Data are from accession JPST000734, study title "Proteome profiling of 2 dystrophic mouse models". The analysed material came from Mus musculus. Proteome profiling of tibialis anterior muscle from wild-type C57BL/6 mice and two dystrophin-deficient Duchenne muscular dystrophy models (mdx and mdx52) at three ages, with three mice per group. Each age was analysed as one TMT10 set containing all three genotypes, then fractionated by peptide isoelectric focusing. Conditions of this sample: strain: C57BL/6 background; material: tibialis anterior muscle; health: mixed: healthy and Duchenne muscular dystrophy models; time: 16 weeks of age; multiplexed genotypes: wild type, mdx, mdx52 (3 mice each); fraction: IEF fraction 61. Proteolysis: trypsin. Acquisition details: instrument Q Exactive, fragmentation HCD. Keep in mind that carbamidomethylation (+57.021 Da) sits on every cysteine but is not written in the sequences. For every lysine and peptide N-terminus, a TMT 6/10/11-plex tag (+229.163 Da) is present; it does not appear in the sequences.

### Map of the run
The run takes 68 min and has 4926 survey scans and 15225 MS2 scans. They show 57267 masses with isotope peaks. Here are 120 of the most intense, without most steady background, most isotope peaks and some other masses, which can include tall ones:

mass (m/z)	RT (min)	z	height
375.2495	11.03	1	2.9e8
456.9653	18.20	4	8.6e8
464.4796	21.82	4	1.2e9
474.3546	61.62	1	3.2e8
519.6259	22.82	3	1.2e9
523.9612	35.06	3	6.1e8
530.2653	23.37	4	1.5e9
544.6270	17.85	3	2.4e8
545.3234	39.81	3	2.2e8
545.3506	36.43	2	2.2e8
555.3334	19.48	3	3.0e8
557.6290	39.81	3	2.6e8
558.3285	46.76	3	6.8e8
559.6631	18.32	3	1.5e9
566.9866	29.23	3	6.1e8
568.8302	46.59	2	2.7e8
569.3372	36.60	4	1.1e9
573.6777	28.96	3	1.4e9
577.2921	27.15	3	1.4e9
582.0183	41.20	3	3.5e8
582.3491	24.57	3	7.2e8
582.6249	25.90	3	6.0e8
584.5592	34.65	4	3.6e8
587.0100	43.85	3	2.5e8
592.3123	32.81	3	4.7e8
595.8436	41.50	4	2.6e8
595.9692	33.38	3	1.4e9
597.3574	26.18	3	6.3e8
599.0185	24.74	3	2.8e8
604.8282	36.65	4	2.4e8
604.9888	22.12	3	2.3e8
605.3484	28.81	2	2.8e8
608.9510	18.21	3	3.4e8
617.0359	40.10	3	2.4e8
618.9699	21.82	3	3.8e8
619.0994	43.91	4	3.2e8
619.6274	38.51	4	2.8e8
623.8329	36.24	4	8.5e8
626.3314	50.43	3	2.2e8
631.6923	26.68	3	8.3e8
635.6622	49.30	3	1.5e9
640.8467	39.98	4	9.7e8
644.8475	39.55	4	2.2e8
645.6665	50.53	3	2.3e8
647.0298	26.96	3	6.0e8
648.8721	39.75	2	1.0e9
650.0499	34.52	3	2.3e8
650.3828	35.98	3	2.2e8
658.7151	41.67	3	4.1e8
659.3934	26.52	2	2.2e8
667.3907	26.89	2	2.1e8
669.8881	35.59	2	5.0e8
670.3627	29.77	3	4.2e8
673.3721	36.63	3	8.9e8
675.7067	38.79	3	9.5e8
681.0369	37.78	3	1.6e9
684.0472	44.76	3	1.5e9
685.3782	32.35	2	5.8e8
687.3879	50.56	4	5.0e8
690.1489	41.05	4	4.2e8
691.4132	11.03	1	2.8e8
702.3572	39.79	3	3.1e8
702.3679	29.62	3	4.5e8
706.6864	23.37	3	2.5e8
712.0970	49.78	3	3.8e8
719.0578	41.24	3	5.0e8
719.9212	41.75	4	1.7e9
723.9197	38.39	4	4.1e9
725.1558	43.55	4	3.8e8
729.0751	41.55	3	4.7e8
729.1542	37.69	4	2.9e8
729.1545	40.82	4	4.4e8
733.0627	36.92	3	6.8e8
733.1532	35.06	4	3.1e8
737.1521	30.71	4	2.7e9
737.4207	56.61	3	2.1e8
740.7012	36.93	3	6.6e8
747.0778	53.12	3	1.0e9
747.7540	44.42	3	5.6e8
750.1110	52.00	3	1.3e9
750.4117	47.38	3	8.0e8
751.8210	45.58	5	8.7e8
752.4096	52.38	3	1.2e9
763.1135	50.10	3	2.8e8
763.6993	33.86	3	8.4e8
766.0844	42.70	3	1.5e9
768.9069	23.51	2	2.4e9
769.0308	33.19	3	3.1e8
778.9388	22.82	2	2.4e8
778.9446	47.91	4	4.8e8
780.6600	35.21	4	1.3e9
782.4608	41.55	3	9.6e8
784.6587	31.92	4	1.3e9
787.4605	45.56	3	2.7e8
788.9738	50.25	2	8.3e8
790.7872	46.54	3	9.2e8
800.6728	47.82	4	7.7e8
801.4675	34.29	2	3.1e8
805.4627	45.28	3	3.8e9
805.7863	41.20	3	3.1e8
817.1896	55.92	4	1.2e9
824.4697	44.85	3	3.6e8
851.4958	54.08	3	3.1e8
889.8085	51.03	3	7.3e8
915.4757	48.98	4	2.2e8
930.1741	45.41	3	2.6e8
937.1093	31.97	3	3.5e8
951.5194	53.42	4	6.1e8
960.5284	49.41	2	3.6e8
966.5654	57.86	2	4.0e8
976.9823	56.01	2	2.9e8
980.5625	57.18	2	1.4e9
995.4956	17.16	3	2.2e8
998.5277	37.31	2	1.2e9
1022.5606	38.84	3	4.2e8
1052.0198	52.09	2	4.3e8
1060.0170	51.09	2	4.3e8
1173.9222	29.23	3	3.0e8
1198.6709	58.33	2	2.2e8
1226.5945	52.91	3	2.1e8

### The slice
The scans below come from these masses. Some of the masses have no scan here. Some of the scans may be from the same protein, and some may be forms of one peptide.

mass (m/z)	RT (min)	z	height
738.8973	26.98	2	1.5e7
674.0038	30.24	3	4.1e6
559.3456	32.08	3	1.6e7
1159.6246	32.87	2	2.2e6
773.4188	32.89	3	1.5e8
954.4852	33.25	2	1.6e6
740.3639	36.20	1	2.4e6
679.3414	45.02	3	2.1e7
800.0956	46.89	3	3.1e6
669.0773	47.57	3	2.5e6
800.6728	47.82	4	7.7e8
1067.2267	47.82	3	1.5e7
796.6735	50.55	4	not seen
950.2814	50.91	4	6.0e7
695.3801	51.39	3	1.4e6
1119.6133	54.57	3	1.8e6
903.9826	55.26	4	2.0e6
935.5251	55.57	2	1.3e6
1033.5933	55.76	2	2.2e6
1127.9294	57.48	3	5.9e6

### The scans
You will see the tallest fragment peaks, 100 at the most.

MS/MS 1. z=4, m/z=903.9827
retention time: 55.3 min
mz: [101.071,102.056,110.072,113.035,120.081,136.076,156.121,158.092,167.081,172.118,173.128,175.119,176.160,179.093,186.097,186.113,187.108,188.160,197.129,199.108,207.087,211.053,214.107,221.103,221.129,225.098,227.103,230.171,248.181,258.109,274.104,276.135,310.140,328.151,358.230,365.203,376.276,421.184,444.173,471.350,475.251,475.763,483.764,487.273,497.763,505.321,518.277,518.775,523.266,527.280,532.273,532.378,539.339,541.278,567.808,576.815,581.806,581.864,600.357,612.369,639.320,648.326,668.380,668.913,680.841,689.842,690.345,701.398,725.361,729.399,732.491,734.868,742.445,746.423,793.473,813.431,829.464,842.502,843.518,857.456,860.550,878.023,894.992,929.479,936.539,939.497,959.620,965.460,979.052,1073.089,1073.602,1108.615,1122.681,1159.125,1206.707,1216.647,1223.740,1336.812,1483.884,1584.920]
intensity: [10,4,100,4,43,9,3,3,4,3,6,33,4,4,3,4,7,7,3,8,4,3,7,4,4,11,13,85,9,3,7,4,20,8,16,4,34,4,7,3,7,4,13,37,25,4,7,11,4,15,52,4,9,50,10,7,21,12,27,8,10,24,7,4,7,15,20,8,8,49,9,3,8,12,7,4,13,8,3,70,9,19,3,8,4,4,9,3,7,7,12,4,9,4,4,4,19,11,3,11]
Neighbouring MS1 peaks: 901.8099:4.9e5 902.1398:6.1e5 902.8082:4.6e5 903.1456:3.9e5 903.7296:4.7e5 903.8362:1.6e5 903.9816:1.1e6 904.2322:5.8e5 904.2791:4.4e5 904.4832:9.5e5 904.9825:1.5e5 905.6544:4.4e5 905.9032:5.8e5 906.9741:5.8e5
Top candidate: QELEQHSVDTASTSDAVTFITYVQSLKR picked at isotope +1
Estimated probability: 99%
Not ruled out: none
Source protein: Cytoplasmic dynein 1 heavy chain 1 (Dync1h1, Q9JHU4)
Assigned peaks: 110.072 = immonium H; 230.171 = intact tag; 857.456 = b5; 532.273 = b7-H2O²⁺; 541.278 = b7²⁺; 729.399 = b4; 120.081 = immonium F; 487.273 = b2; 175.119 = y1; 600.357 = b3; 497.763 = b6²⁺; 648.326 = b9²⁺; 581.806 = b8-H2O²⁺; 690.345 = b10-NH3²⁺; 878.023 = y13²⁺; 1223.740 = y8; 358.230 = b1; 689.842 = b10-H2O²⁺; 829.464 = a5; 1584.920 = y11; 1336.812 = y9; 225.098 = HS internal; 101.071 = immonium Q; 639.320 = b9-H2O²⁺; 1122.681 = y7; 860.550 = y5; 136.076 = immonium Y; 732.491 = y4; 959.620 = y6; 742.445 = y10²⁺; 725.361 = b11-H2O²⁺; 842.502 = y12²⁺; 612.369 = y8²⁺; 979.052 = y15²⁺; 187.108 = SV internal; 274.104 = SDA internal; 1073.089 = y17²⁺; 1206.707 = y8-NH3; 668.913 = y9²⁺; 1216.647 = y20²⁺; 102.056 = immonium E; 1159.125 = y19²⁺; 532.378 = y2; 1108.615 = y18²⁺; 207.087 = HS-H2O internal; 471.350 = LK internal; 1483.884 = y10; 158.092 = y1-NH3; 258.109 = EQ internal; 843.518 = y5-NH3

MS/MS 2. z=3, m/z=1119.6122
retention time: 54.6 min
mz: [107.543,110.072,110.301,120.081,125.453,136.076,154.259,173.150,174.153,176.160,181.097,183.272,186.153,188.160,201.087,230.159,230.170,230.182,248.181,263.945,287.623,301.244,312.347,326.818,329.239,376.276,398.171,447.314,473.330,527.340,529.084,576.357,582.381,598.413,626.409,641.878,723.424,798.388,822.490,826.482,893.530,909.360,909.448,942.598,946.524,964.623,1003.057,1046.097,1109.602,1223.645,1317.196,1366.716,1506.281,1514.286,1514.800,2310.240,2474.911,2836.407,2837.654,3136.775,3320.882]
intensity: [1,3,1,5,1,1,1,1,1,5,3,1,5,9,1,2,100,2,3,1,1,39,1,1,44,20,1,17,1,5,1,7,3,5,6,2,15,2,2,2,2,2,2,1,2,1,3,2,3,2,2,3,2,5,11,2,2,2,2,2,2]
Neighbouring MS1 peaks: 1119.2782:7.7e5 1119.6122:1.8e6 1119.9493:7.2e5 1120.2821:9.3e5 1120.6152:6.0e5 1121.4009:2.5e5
Top candidate: VPTVPPRPGSSLSGSIENLESEAVFEAK picked at isotope +1
Estimated probability: 90%
Not ruled out: none
Source protein: Striated muscle-specific serine/threonine-protein kinase (Speg, Q62407)
Assigned peaks: 230.170 = intact tag; 329.239 = b1; 301.244 = a1; 376.276 = y1; 447.314 = y2; 723.424 = y4; 1514.800 = y27²⁺ 13C; 576.357 = y3; 626.409 = b4; 598.413 = a4; 1514.286 = y27²⁺; 120.081 = immonium F; 527.340 = b3; 1003.057 = b18²⁺; 1109.602 = y8; 1223.645 = b22-NH3²⁺; 893.530 = y6; 822.490 = y5; 1317.196 = b24²⁺; 201.087 = EA internal

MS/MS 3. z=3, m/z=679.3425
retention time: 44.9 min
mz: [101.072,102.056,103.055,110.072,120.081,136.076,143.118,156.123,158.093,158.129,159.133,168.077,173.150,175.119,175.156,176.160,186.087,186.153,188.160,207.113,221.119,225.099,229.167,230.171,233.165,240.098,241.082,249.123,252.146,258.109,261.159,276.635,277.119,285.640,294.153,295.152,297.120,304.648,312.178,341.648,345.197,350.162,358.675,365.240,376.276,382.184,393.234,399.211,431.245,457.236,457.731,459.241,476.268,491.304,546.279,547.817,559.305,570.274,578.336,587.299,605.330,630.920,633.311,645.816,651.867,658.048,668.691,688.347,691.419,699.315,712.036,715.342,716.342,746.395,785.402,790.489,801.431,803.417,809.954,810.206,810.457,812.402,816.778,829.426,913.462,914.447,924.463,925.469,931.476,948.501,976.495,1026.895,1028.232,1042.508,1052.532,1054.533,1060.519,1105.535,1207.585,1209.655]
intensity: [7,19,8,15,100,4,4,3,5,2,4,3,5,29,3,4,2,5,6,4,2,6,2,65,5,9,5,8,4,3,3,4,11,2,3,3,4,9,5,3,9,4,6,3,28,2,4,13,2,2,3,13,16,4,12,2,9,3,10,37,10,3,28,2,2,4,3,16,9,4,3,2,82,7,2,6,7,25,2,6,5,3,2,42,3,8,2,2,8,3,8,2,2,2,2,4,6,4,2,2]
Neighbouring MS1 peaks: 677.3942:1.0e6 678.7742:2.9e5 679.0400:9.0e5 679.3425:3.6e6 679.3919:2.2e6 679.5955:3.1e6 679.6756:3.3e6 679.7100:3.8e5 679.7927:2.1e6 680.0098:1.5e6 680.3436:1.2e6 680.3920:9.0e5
Top candidate: DNQELFEQGLSFSHR
Estimated probability: 99%
Not ruled out: none
Source protein: Large ribosomal subunit protein mL44 (Mrpl44, Q9CY73)
Assigned peaks: 120.081 = immonium F; 716.342 = b4; 230.171 = intact tag; 829.426 = b5; 587.299 = b3; 175.119 = y1; 633.311 = y5; 803.417 = y7; 102.056 = immonium E; 688.347 = a4; 110.072 = immonium H; 459.241 = b2; 399.211 = y3; 546.279 = y4; 277.119 = FE internal; 345.197 = b1; 240.098 = QE-H2O internal; 559.305 = a3; 931.476 = y8; 914.447 = y8-NH3; 976.495 = b6; 249.123 = FE-CO internal; 101.072 = immonium Q; 801.431 = a5; 746.395 = y6; 1060.519 = y9; 225.099 = SH internal; 312.178 = y2; 158.093 = y1-NH3; 233.165 = LF-CO internal; 699.315 = b4-NH3; 1105.535 = b7; 258.109 = QE internal; 295.152 = y2-NH3; 570.274 = b3-NH3; 812.402 = b5-NH3; 948.501 = a6; 457.731 = y8-NH3²⁺; 913.462 = y8-H2O; 261.159 = LF internal; 431.245 = a2; 1207.585 = y10; 785.402 = y7-H2O; 382.184 = y3-NH3; 186.087 = QG internal; 1042.508 = y9-H2O; 457.236 = y8-H2O²⁺

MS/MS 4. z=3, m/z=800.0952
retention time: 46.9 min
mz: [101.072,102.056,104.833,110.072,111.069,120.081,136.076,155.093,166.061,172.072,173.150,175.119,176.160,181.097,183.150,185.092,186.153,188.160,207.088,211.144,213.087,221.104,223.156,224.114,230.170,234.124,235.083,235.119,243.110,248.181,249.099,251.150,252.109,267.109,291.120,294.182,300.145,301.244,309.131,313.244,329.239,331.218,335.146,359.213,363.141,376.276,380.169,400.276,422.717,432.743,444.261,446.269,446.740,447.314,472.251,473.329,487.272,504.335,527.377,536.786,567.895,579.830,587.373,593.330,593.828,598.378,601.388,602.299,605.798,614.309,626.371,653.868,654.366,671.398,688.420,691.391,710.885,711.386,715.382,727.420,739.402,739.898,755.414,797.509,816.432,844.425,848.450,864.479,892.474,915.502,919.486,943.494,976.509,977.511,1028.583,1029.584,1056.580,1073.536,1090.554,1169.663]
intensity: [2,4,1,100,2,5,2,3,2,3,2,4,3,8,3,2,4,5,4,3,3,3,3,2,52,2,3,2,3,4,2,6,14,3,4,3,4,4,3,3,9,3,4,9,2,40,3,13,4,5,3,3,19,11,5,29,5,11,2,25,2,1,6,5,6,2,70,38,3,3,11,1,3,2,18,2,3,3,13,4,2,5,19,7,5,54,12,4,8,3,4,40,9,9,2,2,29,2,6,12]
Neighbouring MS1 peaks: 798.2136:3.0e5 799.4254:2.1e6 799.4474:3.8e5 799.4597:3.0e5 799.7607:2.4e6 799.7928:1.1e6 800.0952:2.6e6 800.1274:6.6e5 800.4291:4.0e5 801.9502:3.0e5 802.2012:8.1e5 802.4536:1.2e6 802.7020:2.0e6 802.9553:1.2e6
Top candidate: EQDLEVLLHNGACSPGAK picked at isotope +2
Estimated probability: 99%
Not ruled out: none
Source protein: von Willebrand factor (Vwf, Q8CIZ8)
Assigned peaks: 110.072 = immonium H; 601.388 = y4; 844.425 = b5; 230.170 = intact tag; 376.276 = y1; 943.494 = b6; 602.299 = b3; 1056.580 = b7; 688.420 = y5; 252.109 = HN internal; 715.382 = b4; 1169.663 = b8; 848.450 = y6; 504.335 = y3; 447.314 = y2; 977.511 = y8 13C; 359.213 = b1; 976.509 = y8; 1090.554 = y9; 251.150 = LH internal; 816.432 = a5; 739.898 = b11²⁺ 13C; 487.272 = b2; 102.056 = immonium E; 919.486 = y7; 654.366 = b9²⁺ 13C; 614.309 = y10²⁺; 380.169 = HNGA internal; 309.131 = HNG internal; 243.110 = NGA internal; 711.386 = b10²⁺ 13C; 605.798 = y10-NH3²⁺; 172.072 = NG internal; 915.502 = a6; 331.218 = a1; 223.156 = LH-CO internal; 710.885 = b10²⁺; 1029.584 = a7 13C; 739.402 = b11²⁺; 671.398 = y5-NH3; 1028.583 = a7; 185.092 = SP internal; 224.114 = HN-CO internal; 101.072 = immonium Q; 653.868 = b9²⁺

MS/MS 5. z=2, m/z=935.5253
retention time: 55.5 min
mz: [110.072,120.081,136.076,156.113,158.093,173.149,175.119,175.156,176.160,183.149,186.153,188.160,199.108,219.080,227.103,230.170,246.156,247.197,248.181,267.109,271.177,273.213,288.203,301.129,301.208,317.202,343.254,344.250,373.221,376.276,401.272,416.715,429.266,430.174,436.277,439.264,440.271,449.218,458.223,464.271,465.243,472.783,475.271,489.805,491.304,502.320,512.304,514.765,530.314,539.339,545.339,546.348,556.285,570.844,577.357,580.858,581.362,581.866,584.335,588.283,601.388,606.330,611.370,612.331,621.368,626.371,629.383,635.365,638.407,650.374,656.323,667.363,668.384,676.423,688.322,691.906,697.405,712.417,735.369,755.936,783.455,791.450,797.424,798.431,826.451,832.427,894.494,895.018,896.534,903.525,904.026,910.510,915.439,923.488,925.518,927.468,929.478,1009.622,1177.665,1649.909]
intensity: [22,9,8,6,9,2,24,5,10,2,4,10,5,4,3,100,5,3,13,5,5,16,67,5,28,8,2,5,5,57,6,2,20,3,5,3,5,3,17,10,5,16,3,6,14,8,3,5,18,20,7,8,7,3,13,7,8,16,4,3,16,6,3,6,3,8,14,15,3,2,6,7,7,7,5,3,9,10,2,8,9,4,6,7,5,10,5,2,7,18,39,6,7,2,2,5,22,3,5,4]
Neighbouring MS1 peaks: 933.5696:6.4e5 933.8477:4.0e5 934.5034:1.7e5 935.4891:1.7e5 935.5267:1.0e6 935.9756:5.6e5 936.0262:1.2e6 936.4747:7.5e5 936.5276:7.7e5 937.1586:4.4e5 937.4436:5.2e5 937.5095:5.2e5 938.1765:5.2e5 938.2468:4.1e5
Top candidate: AQTVM(ox)ALLEEYK
Estimated probability: 99%
Not ruled out: none
Source protein: Interferon-induced very large GTPase 1 (Gvin1, Q80SU7)
Assigned peaks: 230.170 = intact tag; 376.276 = y1; 301.208 = b1; 539.339 = y2; 429.266 = b2; 530.314 = b3; 903.525 = prec-CH4SO²⁺; 273.213 = a1; 601.388 = a4; 629.383 = b4; 712.417 = b5-CH4SO; 783.455 = b6-CH4SO; 502.320 = a3; 136.076 = immonium Y; 668.384 = y3; 798.431 = y4 13C; 797.424 = y4; 910.510 = y5; 612.331 = y8-H2O²⁺; 401.272 = a2; 1177.665 = y8-CH4SO; 611.370 = b4-H2O; 1009.622 = b8-CH4SO; 512.304 = y6²⁺; 650.374 = y3-H2O

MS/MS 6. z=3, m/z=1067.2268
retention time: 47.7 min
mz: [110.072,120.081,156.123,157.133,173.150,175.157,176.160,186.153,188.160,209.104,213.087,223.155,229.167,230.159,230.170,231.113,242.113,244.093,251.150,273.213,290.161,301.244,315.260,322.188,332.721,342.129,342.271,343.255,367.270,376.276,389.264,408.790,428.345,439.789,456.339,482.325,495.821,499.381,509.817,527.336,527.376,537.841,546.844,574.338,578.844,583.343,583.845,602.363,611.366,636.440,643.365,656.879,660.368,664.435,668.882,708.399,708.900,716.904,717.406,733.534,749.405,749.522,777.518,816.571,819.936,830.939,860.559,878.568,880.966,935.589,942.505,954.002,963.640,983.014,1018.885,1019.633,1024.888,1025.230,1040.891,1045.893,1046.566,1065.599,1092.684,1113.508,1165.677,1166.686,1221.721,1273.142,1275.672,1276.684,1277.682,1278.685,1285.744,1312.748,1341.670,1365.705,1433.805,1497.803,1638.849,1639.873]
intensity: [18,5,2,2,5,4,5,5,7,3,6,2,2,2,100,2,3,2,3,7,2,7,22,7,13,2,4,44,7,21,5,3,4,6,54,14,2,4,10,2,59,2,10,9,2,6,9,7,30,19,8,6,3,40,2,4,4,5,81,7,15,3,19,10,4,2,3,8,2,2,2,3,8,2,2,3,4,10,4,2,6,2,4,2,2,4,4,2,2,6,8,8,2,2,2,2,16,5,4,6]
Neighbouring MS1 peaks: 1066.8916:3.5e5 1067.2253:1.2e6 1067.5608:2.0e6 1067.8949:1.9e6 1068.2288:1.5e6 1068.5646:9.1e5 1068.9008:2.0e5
Top candidate: ILAHLTGTEFM(ox)QDPDEEFM(ox)KK
Estimated probability: 99%
Not ruled out: none
Source protein: PDZ and LIM domain protein 7 (Pdlim7, Q3TJD7)
Assigned peaks: 230.170 = intact tag; 717.406 = y8-CH4SO²⁺; 527.376 = b3; 456.339 = b2; 343.255 = b1; 664.435 = b4; 611.366 = y6-CH4SO²⁺; 315.260 = a1; 376.276 = y1; 636.440 = a4; 777.518 = b5; 110.072 = immonium H; 1433.805 = y8-CH4SO; 749.405 = y8²⁺; 332.721 = b4²⁺; 816.571 = y3-CH4SO; 509.817 = b8-H2O²⁺; 546.844 = y5-CH4SO²⁺; 574.338 = b9-H2O²⁺; 878.568 = b6; 643.365 = y6²⁺; 963.640 = y4-CH4SO; 733.534 = y2; 367.270 = y2²⁺; 322.188 = LAH internal; 213.087 = DP internal; 439.789 = b6²⁺; 583.343 = b9²⁺; 656.879 = b10²⁺; 389.264 = b5²⁺; 120.081 = immonium F; 1497.803 = y8; 1221.721 = y6-CH4SO; 499.381 = a3; 1092.684 = y5-CH4SO; 428.345 = a2; 251.150 = HL internal; 749.522 = a5; 860.559 = b6-H2O; 209.104 = AH internal; 223.155 = HL-CO internal; 342.129 = PDE internal; 244.093 = QD internal; 1165.677 = b9; 1045.893 = prec-CH4SO³⁺; 1312.748 = b10; 935.589 = b7; 578.844 = y5²⁺

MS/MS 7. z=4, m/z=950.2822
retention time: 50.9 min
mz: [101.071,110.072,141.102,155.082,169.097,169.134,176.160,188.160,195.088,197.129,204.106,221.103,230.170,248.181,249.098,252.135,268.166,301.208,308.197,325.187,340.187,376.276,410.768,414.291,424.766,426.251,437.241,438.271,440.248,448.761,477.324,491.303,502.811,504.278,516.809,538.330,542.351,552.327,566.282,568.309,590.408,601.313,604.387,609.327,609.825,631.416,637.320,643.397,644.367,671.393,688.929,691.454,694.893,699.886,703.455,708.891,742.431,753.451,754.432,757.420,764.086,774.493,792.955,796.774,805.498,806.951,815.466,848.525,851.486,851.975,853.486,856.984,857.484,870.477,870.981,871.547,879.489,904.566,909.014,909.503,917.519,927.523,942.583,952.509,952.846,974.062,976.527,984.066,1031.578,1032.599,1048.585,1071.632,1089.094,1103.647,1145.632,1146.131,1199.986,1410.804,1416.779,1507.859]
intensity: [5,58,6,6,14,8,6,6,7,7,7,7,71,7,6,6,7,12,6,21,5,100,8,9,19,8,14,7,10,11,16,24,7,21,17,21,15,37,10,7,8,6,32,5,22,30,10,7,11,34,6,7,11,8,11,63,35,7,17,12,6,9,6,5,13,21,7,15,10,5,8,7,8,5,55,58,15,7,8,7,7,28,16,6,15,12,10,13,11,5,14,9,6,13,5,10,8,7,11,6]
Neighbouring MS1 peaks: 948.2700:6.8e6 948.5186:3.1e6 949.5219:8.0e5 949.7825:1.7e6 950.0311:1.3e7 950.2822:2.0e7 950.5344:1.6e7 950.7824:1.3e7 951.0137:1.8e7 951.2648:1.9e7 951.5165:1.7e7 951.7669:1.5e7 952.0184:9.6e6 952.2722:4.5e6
Top candidate: SSSKPSAPSEPVQLLEHGPPLEEAPAVLDK picked at isotope +1
Estimated probability: 99%
Not ruled out: none
Source protein: Striated muscle-specific serine/threonine-protein kinase (Speg, Q62407)
Assigned peaks: 376.276 = y1; 230.170 = intact tag; 708.891 = b10²⁺; 110.072 = immonium H; 871.547 = y6; 870.981 = b13²⁺; 552.327 = b7²⁺; 604.387 = y3; 927.523 = b14²⁺; 491.303 = y2; 806.951 = b12²⁺; 325.187 = PVQ internal; 424.766 = b4²⁺; 516.809 = b6²⁺; 754.432 = y12²⁺; 942.583 = y7; 542.351 = SKP internal; 952.846 = b23³⁺ 13C; 848.525 = b4; 437.241 = PPLE internal; 1048.585 = b16²⁺; 169.097 = AP internal; 1103.647 = b7; 984.066 = b15²⁺; 757.420 = b11²⁺; 1416.779 = b10; 644.367 = b9²⁺; 703.455 = y4; 637.320 = PPLEEA internal; 1146.131 = b18²⁺ 13C; 566.282 = PPLEE internal; 1071.632 = y8; 774.493 = y5; 699.886 = b10-H2O²⁺; 169.134 = PV-CO internal; 1410.804 = y11; 268.166 = PAV internal; 197.129 = PV internal; 195.088 = HG internal; 909.503 = b22³⁺; 438.271 = PVQL internal; 141.102 = AP-CO internal; 1507.859 = y12; 764.086 = b18³⁺; 308.197 = PPL internal; 252.135 = GPP internal; 952.509 = b23³⁺; 155.082 = GP internal; 340.187 = PLE internal; 1145.632 = b18²⁺; 101.071 = immonium Q

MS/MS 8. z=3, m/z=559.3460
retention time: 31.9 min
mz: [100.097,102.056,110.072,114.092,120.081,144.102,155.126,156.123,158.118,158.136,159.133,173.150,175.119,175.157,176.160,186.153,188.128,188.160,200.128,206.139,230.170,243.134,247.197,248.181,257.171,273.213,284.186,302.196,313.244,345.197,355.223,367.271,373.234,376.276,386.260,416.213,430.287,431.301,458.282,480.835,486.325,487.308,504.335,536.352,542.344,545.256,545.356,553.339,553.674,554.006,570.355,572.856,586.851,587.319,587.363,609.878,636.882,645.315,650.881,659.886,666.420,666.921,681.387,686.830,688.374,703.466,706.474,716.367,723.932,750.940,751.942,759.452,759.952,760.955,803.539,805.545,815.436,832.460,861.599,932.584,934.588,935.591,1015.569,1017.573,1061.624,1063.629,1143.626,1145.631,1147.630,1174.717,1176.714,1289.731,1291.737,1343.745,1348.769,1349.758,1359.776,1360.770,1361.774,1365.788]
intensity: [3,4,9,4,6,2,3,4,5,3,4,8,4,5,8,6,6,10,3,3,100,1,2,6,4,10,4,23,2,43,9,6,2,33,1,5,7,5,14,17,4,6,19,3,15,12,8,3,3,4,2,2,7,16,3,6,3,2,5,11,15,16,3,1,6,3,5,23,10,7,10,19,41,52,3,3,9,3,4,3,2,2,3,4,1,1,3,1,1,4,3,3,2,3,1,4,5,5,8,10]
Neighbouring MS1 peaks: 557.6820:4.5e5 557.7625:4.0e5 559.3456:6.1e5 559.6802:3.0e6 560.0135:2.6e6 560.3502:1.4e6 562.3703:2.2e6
Top candidate: DLEEVKQK
Estimated probability: 99%
Not ruled out: none
Source protein: Apolipoprotein A-I (Apoa1, Q00623)
Assigned peaks: 230.170 = intact tag; 345.197 = b1; 376.276 = y1; 716.367 = b4; 504.335 = y2; 480.835 = y4²⁺; 666.921 = y7²⁺ 13C; 587.319 = b3; 666.420 = y7²⁺; 458.282 = b2; 815.436 = b5; 545.356 = y5²⁺; 430.287 = a2; 586.851 = b6²⁺; 487.308 = y2-NH3; 688.374 = a4; 609.878 = y6²⁺; 431.301 = y3²⁺; 650.881 = b7²⁺; 102.056 = immonium E; 861.599 = y3; 554.006 = prec-NH3³⁺ 13C; 486.325 = y2-H2O; 553.674 = prec-NH3³⁺; 536.352 = y5-H2O²⁺; 553.339 = prec-H2O³⁺

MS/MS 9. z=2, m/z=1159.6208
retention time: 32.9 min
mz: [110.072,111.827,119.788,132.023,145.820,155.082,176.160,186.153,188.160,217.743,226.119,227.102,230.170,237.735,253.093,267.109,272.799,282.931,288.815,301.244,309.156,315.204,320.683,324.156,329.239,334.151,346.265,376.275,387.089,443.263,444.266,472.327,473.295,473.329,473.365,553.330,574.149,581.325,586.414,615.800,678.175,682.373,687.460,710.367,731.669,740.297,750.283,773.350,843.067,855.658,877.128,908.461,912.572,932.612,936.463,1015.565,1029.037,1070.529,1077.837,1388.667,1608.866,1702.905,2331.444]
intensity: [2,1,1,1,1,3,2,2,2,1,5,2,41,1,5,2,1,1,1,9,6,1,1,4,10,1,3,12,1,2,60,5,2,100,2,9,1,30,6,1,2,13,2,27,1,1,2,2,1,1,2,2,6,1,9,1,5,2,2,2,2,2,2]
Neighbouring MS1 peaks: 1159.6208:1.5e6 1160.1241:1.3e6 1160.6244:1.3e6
Top candidate: VN(deam)HEPEPASGASPGATIPK
Estimated probability: 99%
Not ruled out: none
Source protein: Myc box-dependent-interacting protein 1 (Bin1, O08539)
Assigned peaks: 473.329 = y2; 444.266 = b2; 230.170 = intact tag; 581.325 = b3; 710.367 = b4; 682.373 = a4; 376.275 = y1; 329.239 = b1; 936.463 = b6; 301.244 = a1; 553.330 = a3; 912.572 = y7; 586.414 = y3; 253.093 = N(deam)H internal; 226.119 = PGA internal; 324.156 = PEP internal; 155.082 = PG internal; 1388.667 = b12-H2O; 687.460 = y4; 267.109 = HE internal; 227.102 = EP internal; 110.072 = immonium H; 615.800 = b10-H2O²⁺

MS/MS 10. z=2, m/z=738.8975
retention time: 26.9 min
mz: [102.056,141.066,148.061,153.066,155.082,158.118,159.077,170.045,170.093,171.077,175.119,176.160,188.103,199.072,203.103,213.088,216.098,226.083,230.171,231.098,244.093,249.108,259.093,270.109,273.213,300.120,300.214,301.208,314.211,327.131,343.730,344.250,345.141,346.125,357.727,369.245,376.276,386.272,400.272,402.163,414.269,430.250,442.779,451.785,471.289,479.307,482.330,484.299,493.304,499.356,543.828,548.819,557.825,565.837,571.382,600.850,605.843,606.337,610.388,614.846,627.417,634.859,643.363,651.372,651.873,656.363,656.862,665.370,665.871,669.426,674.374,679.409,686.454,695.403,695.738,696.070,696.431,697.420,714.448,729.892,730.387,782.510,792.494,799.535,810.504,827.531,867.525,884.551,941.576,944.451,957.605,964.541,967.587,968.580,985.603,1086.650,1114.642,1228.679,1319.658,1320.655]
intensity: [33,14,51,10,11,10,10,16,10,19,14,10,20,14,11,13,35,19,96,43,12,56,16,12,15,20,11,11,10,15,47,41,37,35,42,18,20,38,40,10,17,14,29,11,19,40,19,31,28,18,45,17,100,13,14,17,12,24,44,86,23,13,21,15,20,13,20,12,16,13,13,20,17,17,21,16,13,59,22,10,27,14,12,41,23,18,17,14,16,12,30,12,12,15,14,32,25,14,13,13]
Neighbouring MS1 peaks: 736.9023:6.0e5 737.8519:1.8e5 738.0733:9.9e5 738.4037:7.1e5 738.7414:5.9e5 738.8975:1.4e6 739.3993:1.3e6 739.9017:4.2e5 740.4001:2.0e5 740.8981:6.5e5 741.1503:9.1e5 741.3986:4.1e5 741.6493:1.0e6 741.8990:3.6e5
Top candidate: RLQSIGTENTE
Estimated probability: 99%
Not ruled out: none
Source protein: Fructose-bisphosphate aldolase A (Aldoa, P05064)
Assigned peaks: 557.825 = b8²⁺; 230.171 = intact tag; 614.846 = b9²⁺; 697.420 = b4-NH3; 249.108 = y2; 148.061 = y1; 610.388 = b3-NH3; 231.098 = y2-H2O; 799.535 = a5; 386.272 = b1; 345.141 = y3-H2O; 346.125 = y3-NH3; 216.098 = QS internal; 102.056 = immonium E; 1086.650 = a8; 484.299 = b7-H2O²⁺; 957.605 = a7; 442.779 = b6²⁺; 493.304 = b7²⁺; 730.387 = prec-NH3²⁺; 1114.642 = b8; 606.337 = b9-NH3²⁺; 627.417 = b3; 810.504 = b5-NH3; 714.448 = b4; 188.103 = QS-CO internal; 656.862 = b10-NH3²⁺; 482.330 = b2-NH3; 226.083 = EN-H2O internal; 827.531 = b5; 499.356 = b2; 686.454 = a4; 548.819 = b8-H2O²⁺; 867.525 = b6-NH3; 414.269 = b5²⁺; 665.871 = b10²⁺ 13C; 968.580 = b7-NH3; 141.066 = GT-H2O internal; 985.603 = b7; 884.551 = b6; 1228.679 = b9; 656.363 = b10-H2O²⁺; 696.431 = b4-H2O; 665.370 = b10²⁺; 605.843 = b9-H2O²⁺; 244.093 = EN internal; 967.587 = b7-H2O; 402.163 = GTEN internal; 159.077 = GT internal; 729.892 = prec-H2O²⁺

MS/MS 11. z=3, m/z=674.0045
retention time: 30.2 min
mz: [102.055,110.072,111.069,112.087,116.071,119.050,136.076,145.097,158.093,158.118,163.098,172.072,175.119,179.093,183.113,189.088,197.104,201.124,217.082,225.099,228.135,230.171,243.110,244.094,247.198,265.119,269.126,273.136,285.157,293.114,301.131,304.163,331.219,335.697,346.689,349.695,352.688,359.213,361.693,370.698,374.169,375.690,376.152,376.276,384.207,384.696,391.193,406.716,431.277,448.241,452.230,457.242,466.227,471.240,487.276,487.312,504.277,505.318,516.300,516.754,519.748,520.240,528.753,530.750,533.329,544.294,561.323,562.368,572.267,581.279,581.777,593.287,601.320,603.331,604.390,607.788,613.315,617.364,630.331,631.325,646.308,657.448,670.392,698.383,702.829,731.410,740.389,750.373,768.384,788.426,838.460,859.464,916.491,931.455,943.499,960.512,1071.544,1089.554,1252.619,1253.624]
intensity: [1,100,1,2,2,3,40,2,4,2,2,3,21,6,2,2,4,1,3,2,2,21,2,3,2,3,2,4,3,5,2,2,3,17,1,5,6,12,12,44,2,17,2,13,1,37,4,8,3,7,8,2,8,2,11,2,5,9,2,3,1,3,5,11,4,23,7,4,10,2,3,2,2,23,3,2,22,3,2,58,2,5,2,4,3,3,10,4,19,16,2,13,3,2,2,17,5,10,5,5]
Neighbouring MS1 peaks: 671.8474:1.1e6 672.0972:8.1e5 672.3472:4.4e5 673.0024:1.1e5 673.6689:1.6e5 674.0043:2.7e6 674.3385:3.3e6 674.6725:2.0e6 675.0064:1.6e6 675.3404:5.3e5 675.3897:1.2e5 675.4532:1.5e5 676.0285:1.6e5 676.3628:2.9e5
Top candidate: EQGSHYETAGNLLSER
Estimated probability: 99%
Not ruled out: none
Source protein: Microtubule-actin cross-linking factor 1, isoforms 1/2/3/4 (Macf1, Q9QXZ0)
Assigned peaks: 110.072 = immonium H; 631.325 = b4; 136.076 = immonium Y; 384.696 = b5²⁺; 603.331 = a4; 544.294 = b3; 613.315 = b4-H2O; 175.119 = y1; 230.171 = intact tag; 768.384 = b5; 375.690 = b5-H2O²⁺; 960.512 = y9; 788.426 = y7; 859.464 = y8; 359.213 = b1; 487.276 = b2; 530.750 = b7²⁺; 572.267 = b8-H2O²⁺; 740.389 = a5; 1089.554 = y10; 466.227 = b6²⁺; 1253.624 = y11 13C; 1252.619 = y11; 1071.544 = y10-H2O; 504.277 = y4; 293.114 = YE internal; 750.373 = b5-H2O; 391.193 = y3; 273.136 = HY-CO internal; 197.104 = SH-CO internal; 158.093 = y1-NH3; 617.364 = y5; 172.072 = GN internal; 331.219 = a1; 285.157 = GNL internal; 581.777 = b8²⁺ 13C; 265.119 = YE-CO internal; 217.082 = SE internal; 731.410 = y6; 301.131 = HY internal; 228.135 = NL internal; 374.169 = y3-NH3; 112.087 = immonium R-NH3; 581.279 = b8²⁺; 243.110 = AGN internal; 931.455 = b6; 183.113 = LS-H2O internal; 304.163 = y2; 607.788 = b9-H2O²⁺; 189.088 = SE-CO internal; 225.099 = SH internal; 516.300 = a3; 201.124 = LS internal; 102.055 = immonium E

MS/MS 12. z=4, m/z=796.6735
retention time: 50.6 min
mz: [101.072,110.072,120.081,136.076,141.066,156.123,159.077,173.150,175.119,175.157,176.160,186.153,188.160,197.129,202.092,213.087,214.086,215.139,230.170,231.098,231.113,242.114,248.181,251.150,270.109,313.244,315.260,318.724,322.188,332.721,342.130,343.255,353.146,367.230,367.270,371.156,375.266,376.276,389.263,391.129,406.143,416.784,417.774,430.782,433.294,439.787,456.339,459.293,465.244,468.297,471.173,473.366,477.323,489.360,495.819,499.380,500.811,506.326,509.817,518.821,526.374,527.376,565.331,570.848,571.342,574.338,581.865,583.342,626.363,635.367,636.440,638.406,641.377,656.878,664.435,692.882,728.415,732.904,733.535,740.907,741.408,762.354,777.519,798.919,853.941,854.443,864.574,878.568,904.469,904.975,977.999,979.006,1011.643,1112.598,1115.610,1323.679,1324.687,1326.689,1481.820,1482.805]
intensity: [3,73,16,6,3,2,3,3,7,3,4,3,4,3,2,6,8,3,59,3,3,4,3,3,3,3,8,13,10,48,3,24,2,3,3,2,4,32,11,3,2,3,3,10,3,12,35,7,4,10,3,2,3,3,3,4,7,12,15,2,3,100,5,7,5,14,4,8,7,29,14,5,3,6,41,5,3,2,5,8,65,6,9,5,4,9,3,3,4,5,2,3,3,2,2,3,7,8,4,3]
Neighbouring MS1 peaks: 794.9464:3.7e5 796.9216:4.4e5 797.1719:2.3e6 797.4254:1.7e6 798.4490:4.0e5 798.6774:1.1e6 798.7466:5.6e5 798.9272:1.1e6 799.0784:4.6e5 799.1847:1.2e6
Against scan 6, the neutral mass is about 15.99 Da lighter. The peaks in common include that scan's b5²⁺, b6, b6²⁺, b9²⁺, b10²⁺, y1, y2 and y2²⁺. Moved by the same mass, divided by the ion's charge: scan 6's y5²⁺ to 570.848, y6²⁺ to 635.367, y8 to 1481.820, y8²⁺ to 741.408.
Top candidate: ILAHLTGTEFM(ox)QDPDEEFMKK
Estimated probability: 99%
Not ruled out: none
Source protein: PDZ and LIM domain protein 7 (Pdlim7, Q3TJD7)
Assigned peaks: 527.376 = b3; 110.072 = immonium H; 741.408 = y8²⁺; 230.170 = intact tag; 332.721 = b4²⁺; 664.435 = b4; 456.339 = b2; 376.276 = y1; 635.367 = y6²⁺; 343.255 = b1; 120.081 = immonium F; 509.817 = b8-H2O²⁺; 636.440 = a4; 574.338 = b9-H2O²⁺; 439.787 = b6²⁺; 506.326 = y4²⁺; 389.263 = b5²⁺; 468.297 = b7²⁺; 322.188 = LAH internal; 430.782 = b6-H2O²⁺; 777.519 = b5; 854.443 = y10-NH3²⁺; 583.342 = b9²⁺; 315.260 = a1; 459.293 = b7-H2O²⁺; 626.363 = y6-H2O²⁺; 570.848 = y5²⁺; 213.087 = DP internal; 656.878 = b10²⁺; 692.882 = y7²⁺; 733.535 = y2; 798.919 = y9²⁺; 1481.820 = y8; 499.380 = a3; 853.941 = y10-H2O²⁺; 864.574 = y3; 215.139 = LT internal; 471.173 = PDEE internal; 367.270 = y2²⁺; 1011.643 = y4; 391.129 = M(ox)QD internal; 197.129 = LT-H2O internal; 159.077 = TG internal; 231.098 = TE internal; 342.130 = PDE internal; 251.150 = HL internal; 141.066 = TG-H2O internal; 878.568 = b6; 101.072 = immonium Q; 518.821 = b8²⁺

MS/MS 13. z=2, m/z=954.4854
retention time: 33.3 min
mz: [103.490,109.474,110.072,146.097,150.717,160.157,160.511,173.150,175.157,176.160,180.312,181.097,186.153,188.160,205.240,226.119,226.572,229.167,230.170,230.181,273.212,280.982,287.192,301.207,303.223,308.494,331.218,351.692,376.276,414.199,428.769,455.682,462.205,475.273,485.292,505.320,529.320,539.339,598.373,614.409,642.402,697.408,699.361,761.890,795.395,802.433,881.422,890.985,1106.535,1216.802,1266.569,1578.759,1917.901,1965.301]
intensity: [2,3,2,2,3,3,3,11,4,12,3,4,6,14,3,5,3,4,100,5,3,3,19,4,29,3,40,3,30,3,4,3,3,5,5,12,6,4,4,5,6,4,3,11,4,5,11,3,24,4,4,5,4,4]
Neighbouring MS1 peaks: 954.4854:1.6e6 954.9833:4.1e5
Top candidate: TPTLCPQSCEEK
Estimated probability: 99%
Not ruled out: none
Source protein: von Willebrand factor (Vwf, Q8CIZ8)
Assigned peaks: 230.170 = intact tag; 331.218 = b1; 376.276 = y1; 303.223 = a1; 1106.535 = y7; 505.320 = y2; 881.422 = y5; 529.320 = b3; 642.402 = b4; 802.433 = b5; 614.409 = a4; 1266.569 = y8

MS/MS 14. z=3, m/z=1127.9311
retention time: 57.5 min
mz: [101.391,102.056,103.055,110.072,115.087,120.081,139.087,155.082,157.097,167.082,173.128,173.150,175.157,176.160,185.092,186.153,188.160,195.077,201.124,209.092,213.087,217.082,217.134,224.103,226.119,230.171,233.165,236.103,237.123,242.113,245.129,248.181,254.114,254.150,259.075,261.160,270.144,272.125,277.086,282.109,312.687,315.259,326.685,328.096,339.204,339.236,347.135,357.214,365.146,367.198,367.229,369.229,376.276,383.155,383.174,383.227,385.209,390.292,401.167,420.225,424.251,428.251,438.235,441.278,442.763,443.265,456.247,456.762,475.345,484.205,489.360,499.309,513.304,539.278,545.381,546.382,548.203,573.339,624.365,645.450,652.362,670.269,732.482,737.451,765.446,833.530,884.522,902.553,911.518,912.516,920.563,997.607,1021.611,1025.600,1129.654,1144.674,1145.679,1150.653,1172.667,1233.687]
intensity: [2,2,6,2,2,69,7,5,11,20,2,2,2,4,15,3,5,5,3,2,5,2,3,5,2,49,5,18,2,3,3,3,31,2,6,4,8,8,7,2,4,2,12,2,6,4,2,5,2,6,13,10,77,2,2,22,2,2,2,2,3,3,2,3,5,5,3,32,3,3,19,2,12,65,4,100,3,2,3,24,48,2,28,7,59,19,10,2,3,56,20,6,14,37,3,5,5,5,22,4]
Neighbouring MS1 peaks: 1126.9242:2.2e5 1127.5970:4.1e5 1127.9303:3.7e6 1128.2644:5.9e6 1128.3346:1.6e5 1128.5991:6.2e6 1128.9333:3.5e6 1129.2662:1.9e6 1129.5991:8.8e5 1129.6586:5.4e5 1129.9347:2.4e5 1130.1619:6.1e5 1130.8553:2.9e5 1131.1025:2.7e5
Top candidate: HGDLLFLFPSSLAGPSSEM(ox)ETSTSVGLK
Estimated probability: 99%
Not ruled out: none
Source protein: Nuclear protein localization protein 4 homolog (Nploc4, P60670)
Assigned peaks: 546.382 = y3; 376.276 = y1; 120.081 = immonium F; 539.278 = b3; 765.446 = b5; 912.516 = b6; 230.171 = intact tag; 652.362 = b4; 1025.600 = b7; 456.762 = b6²⁺; 254.114 = PSS-H2O internal; 732.482 = y5; 645.450 = y4; 383.227 = b5²⁺; 1172.667 = b8; 920.563 = y7; 167.082 = PS-H2O internal; 833.530 = y6; 489.360 = y2; 185.092 = PS internal; 1021.611 = y8; 367.229 = b1; 513.304 = b7²⁺; 326.685 = b4²⁺; 157.097 = VG internal; 884.522 = a6; 270.144 = b3²⁺; 272.125 = PSS internal; 737.451 = a5; 277.086 = EM(ox) internal; 259.075 = EM(ox)-H2O internal; 997.607 = a7; 339.204 = LAGP internal; 233.165 = LF-CO internal; 1150.653 = y9; 224.103 = GPS-H2O internal; 155.082 = GP internal; 1145.679 = a8 13C; 1144.674 = a8; 357.214 = SVGL internal; 339.236 = a1; 1233.687 = y10-CH4SO; 261.160 = LF internal; 245.129 = FP internal; 201.124 = SL internal; 624.365 = a4; 456.247 = PSSLA internal; 242.113 = GPS internal; 217.134 = FP-CO internal; 548.203 = PSSEM(ox) internal; 424.251 = b2; 401.167 = PSSE internal; 226.119 = AGP internal; 902.553 = y7-H2O; 385.209 = PSSL internal; 217.082 = SE internal; 110.072 = immonium H; 102.056 = immonium E; 173.128 = SL-CO internal

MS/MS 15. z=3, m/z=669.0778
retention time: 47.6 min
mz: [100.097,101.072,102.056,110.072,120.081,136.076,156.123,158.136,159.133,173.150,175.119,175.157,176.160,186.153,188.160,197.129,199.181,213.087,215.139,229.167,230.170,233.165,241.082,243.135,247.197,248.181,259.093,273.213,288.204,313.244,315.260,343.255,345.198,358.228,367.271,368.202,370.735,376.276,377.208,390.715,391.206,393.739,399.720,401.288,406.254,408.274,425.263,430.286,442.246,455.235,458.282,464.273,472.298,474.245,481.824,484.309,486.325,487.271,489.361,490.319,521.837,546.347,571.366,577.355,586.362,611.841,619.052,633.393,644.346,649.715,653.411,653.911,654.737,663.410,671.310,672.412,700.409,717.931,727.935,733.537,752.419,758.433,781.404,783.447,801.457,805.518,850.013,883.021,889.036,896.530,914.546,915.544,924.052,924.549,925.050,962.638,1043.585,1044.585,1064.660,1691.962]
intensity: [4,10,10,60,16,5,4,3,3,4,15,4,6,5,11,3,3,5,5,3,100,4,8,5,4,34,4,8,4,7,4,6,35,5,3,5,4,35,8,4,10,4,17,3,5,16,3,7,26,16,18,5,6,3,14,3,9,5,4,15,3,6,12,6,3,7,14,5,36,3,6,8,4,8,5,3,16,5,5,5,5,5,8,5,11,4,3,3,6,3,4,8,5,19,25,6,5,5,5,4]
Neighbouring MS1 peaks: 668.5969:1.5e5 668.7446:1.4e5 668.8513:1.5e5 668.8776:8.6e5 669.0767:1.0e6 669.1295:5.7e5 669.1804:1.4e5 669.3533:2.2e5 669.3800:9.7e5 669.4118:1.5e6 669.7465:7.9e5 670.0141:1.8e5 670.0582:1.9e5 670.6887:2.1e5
Top candidate: DLLETIETQKK
Estimated probability: 99%
Not ruled out: none
Source protein: GRIP and coiled-coil domain-containing protein 1 (Gcc1, Q9D4H2)
Assigned peaks: 230.170 = intact tag; 345.198 = b1; 376.276 = y1; 458.282 = b2; 700.409 = b4; 481.824 = y4²⁺; 571.366 = b3; 801.457 = b5; 102.056 = immonium E; 101.072 = immonium Q; 653.911 = y7²⁺ 13C; 430.286 = a2; 962.638 = y4; 546.347 = y5²⁺; 653.411 = y7²⁺; 783.447 = b5-H2O; 1044.585 = b7 13C; 733.537 = y2; 717.931 = y8²⁺; 1043.585 = b7; 914.546 = b6; 367.271 = y2²⁺; 896.530 = b6-H2O; 672.412 = a4

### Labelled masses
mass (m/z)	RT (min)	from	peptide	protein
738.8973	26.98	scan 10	RLQSIGTENTE	Aldoa
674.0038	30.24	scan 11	EQGSHYETAGNLLSER	Macf1
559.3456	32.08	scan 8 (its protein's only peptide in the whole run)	DLEEVKQK	Apoa1 (rests on one peptide)
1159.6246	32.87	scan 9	VN(deam)HEPEPASGASPGATIPK	Bin1
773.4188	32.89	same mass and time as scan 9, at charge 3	VN(deam)HEPEPASGASPGATIPK	Bin1
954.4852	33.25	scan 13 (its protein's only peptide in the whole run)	TPTLCPQSCEEK	Vwf (rests on one peptide)
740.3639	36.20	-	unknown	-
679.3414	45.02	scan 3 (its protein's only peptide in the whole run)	DNQELFEQGLSFSHR	Mrpl44 (rests on one peptide)
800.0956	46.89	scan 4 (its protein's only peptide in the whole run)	EQDLEVLLHNGACSPGAK picked at isotope +2	Vwf (rests on one peptide)
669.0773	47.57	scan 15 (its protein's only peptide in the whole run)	DLLETIETQKK	Gcc1 (rests on one peptide)
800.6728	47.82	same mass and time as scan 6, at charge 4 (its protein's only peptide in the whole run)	ILAHLTGTEFM(ox)QDPDEEFM(ox)KK	Pdlim7 (rests on one peptide)
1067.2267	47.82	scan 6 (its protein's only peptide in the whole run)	ILAHLTGTEFM(ox)QDPDEEFM(ox)KK	Pdlim7 (rests on one peptide)
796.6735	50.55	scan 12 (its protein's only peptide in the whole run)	ILAHLTGTEFM(ox)QDPDEEFMKK	Pdlim7 (rests on one peptide)
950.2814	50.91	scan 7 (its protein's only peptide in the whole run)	SSSKPSAPSEPVQLLEHGPPLEEAPAVLDK picked at isotope +1	Speg (rests on one peptide)
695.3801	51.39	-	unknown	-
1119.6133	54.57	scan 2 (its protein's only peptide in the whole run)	VPTVPPRPGSSLSGSIENLESEAVFEAK picked at isotope +1	Speg (rests on one peptide)
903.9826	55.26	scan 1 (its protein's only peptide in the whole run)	QELEQHSVDTASTSDAVTFITYVQSLKR picked at isotope +1	Dync1h1 (rests on one peptide)
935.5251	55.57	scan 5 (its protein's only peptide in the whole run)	AQTVM(ox)ALLEEYK	Gvin1 (rests on one peptide)
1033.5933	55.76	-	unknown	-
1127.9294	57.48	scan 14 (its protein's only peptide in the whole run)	HGDLLFLFPSSLAGPSSEM(ox)ETSTSVGLK	Nploc4 (rests on one peptide)

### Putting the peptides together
- Scans 2 and 7: 2 peptides of Striated muscle-specific serine/threonine-protein kinase (Speg, Q62407). These scans cover residues 1371-1400 and 2313-2340 of its 3262 residues.
- Scans 4 and 13: 2 peptides of von Willebrand factor (Vwf, Q8CIZ8). These scans cover residues 1122-1133 and 1981-1998 of its 2813 residues.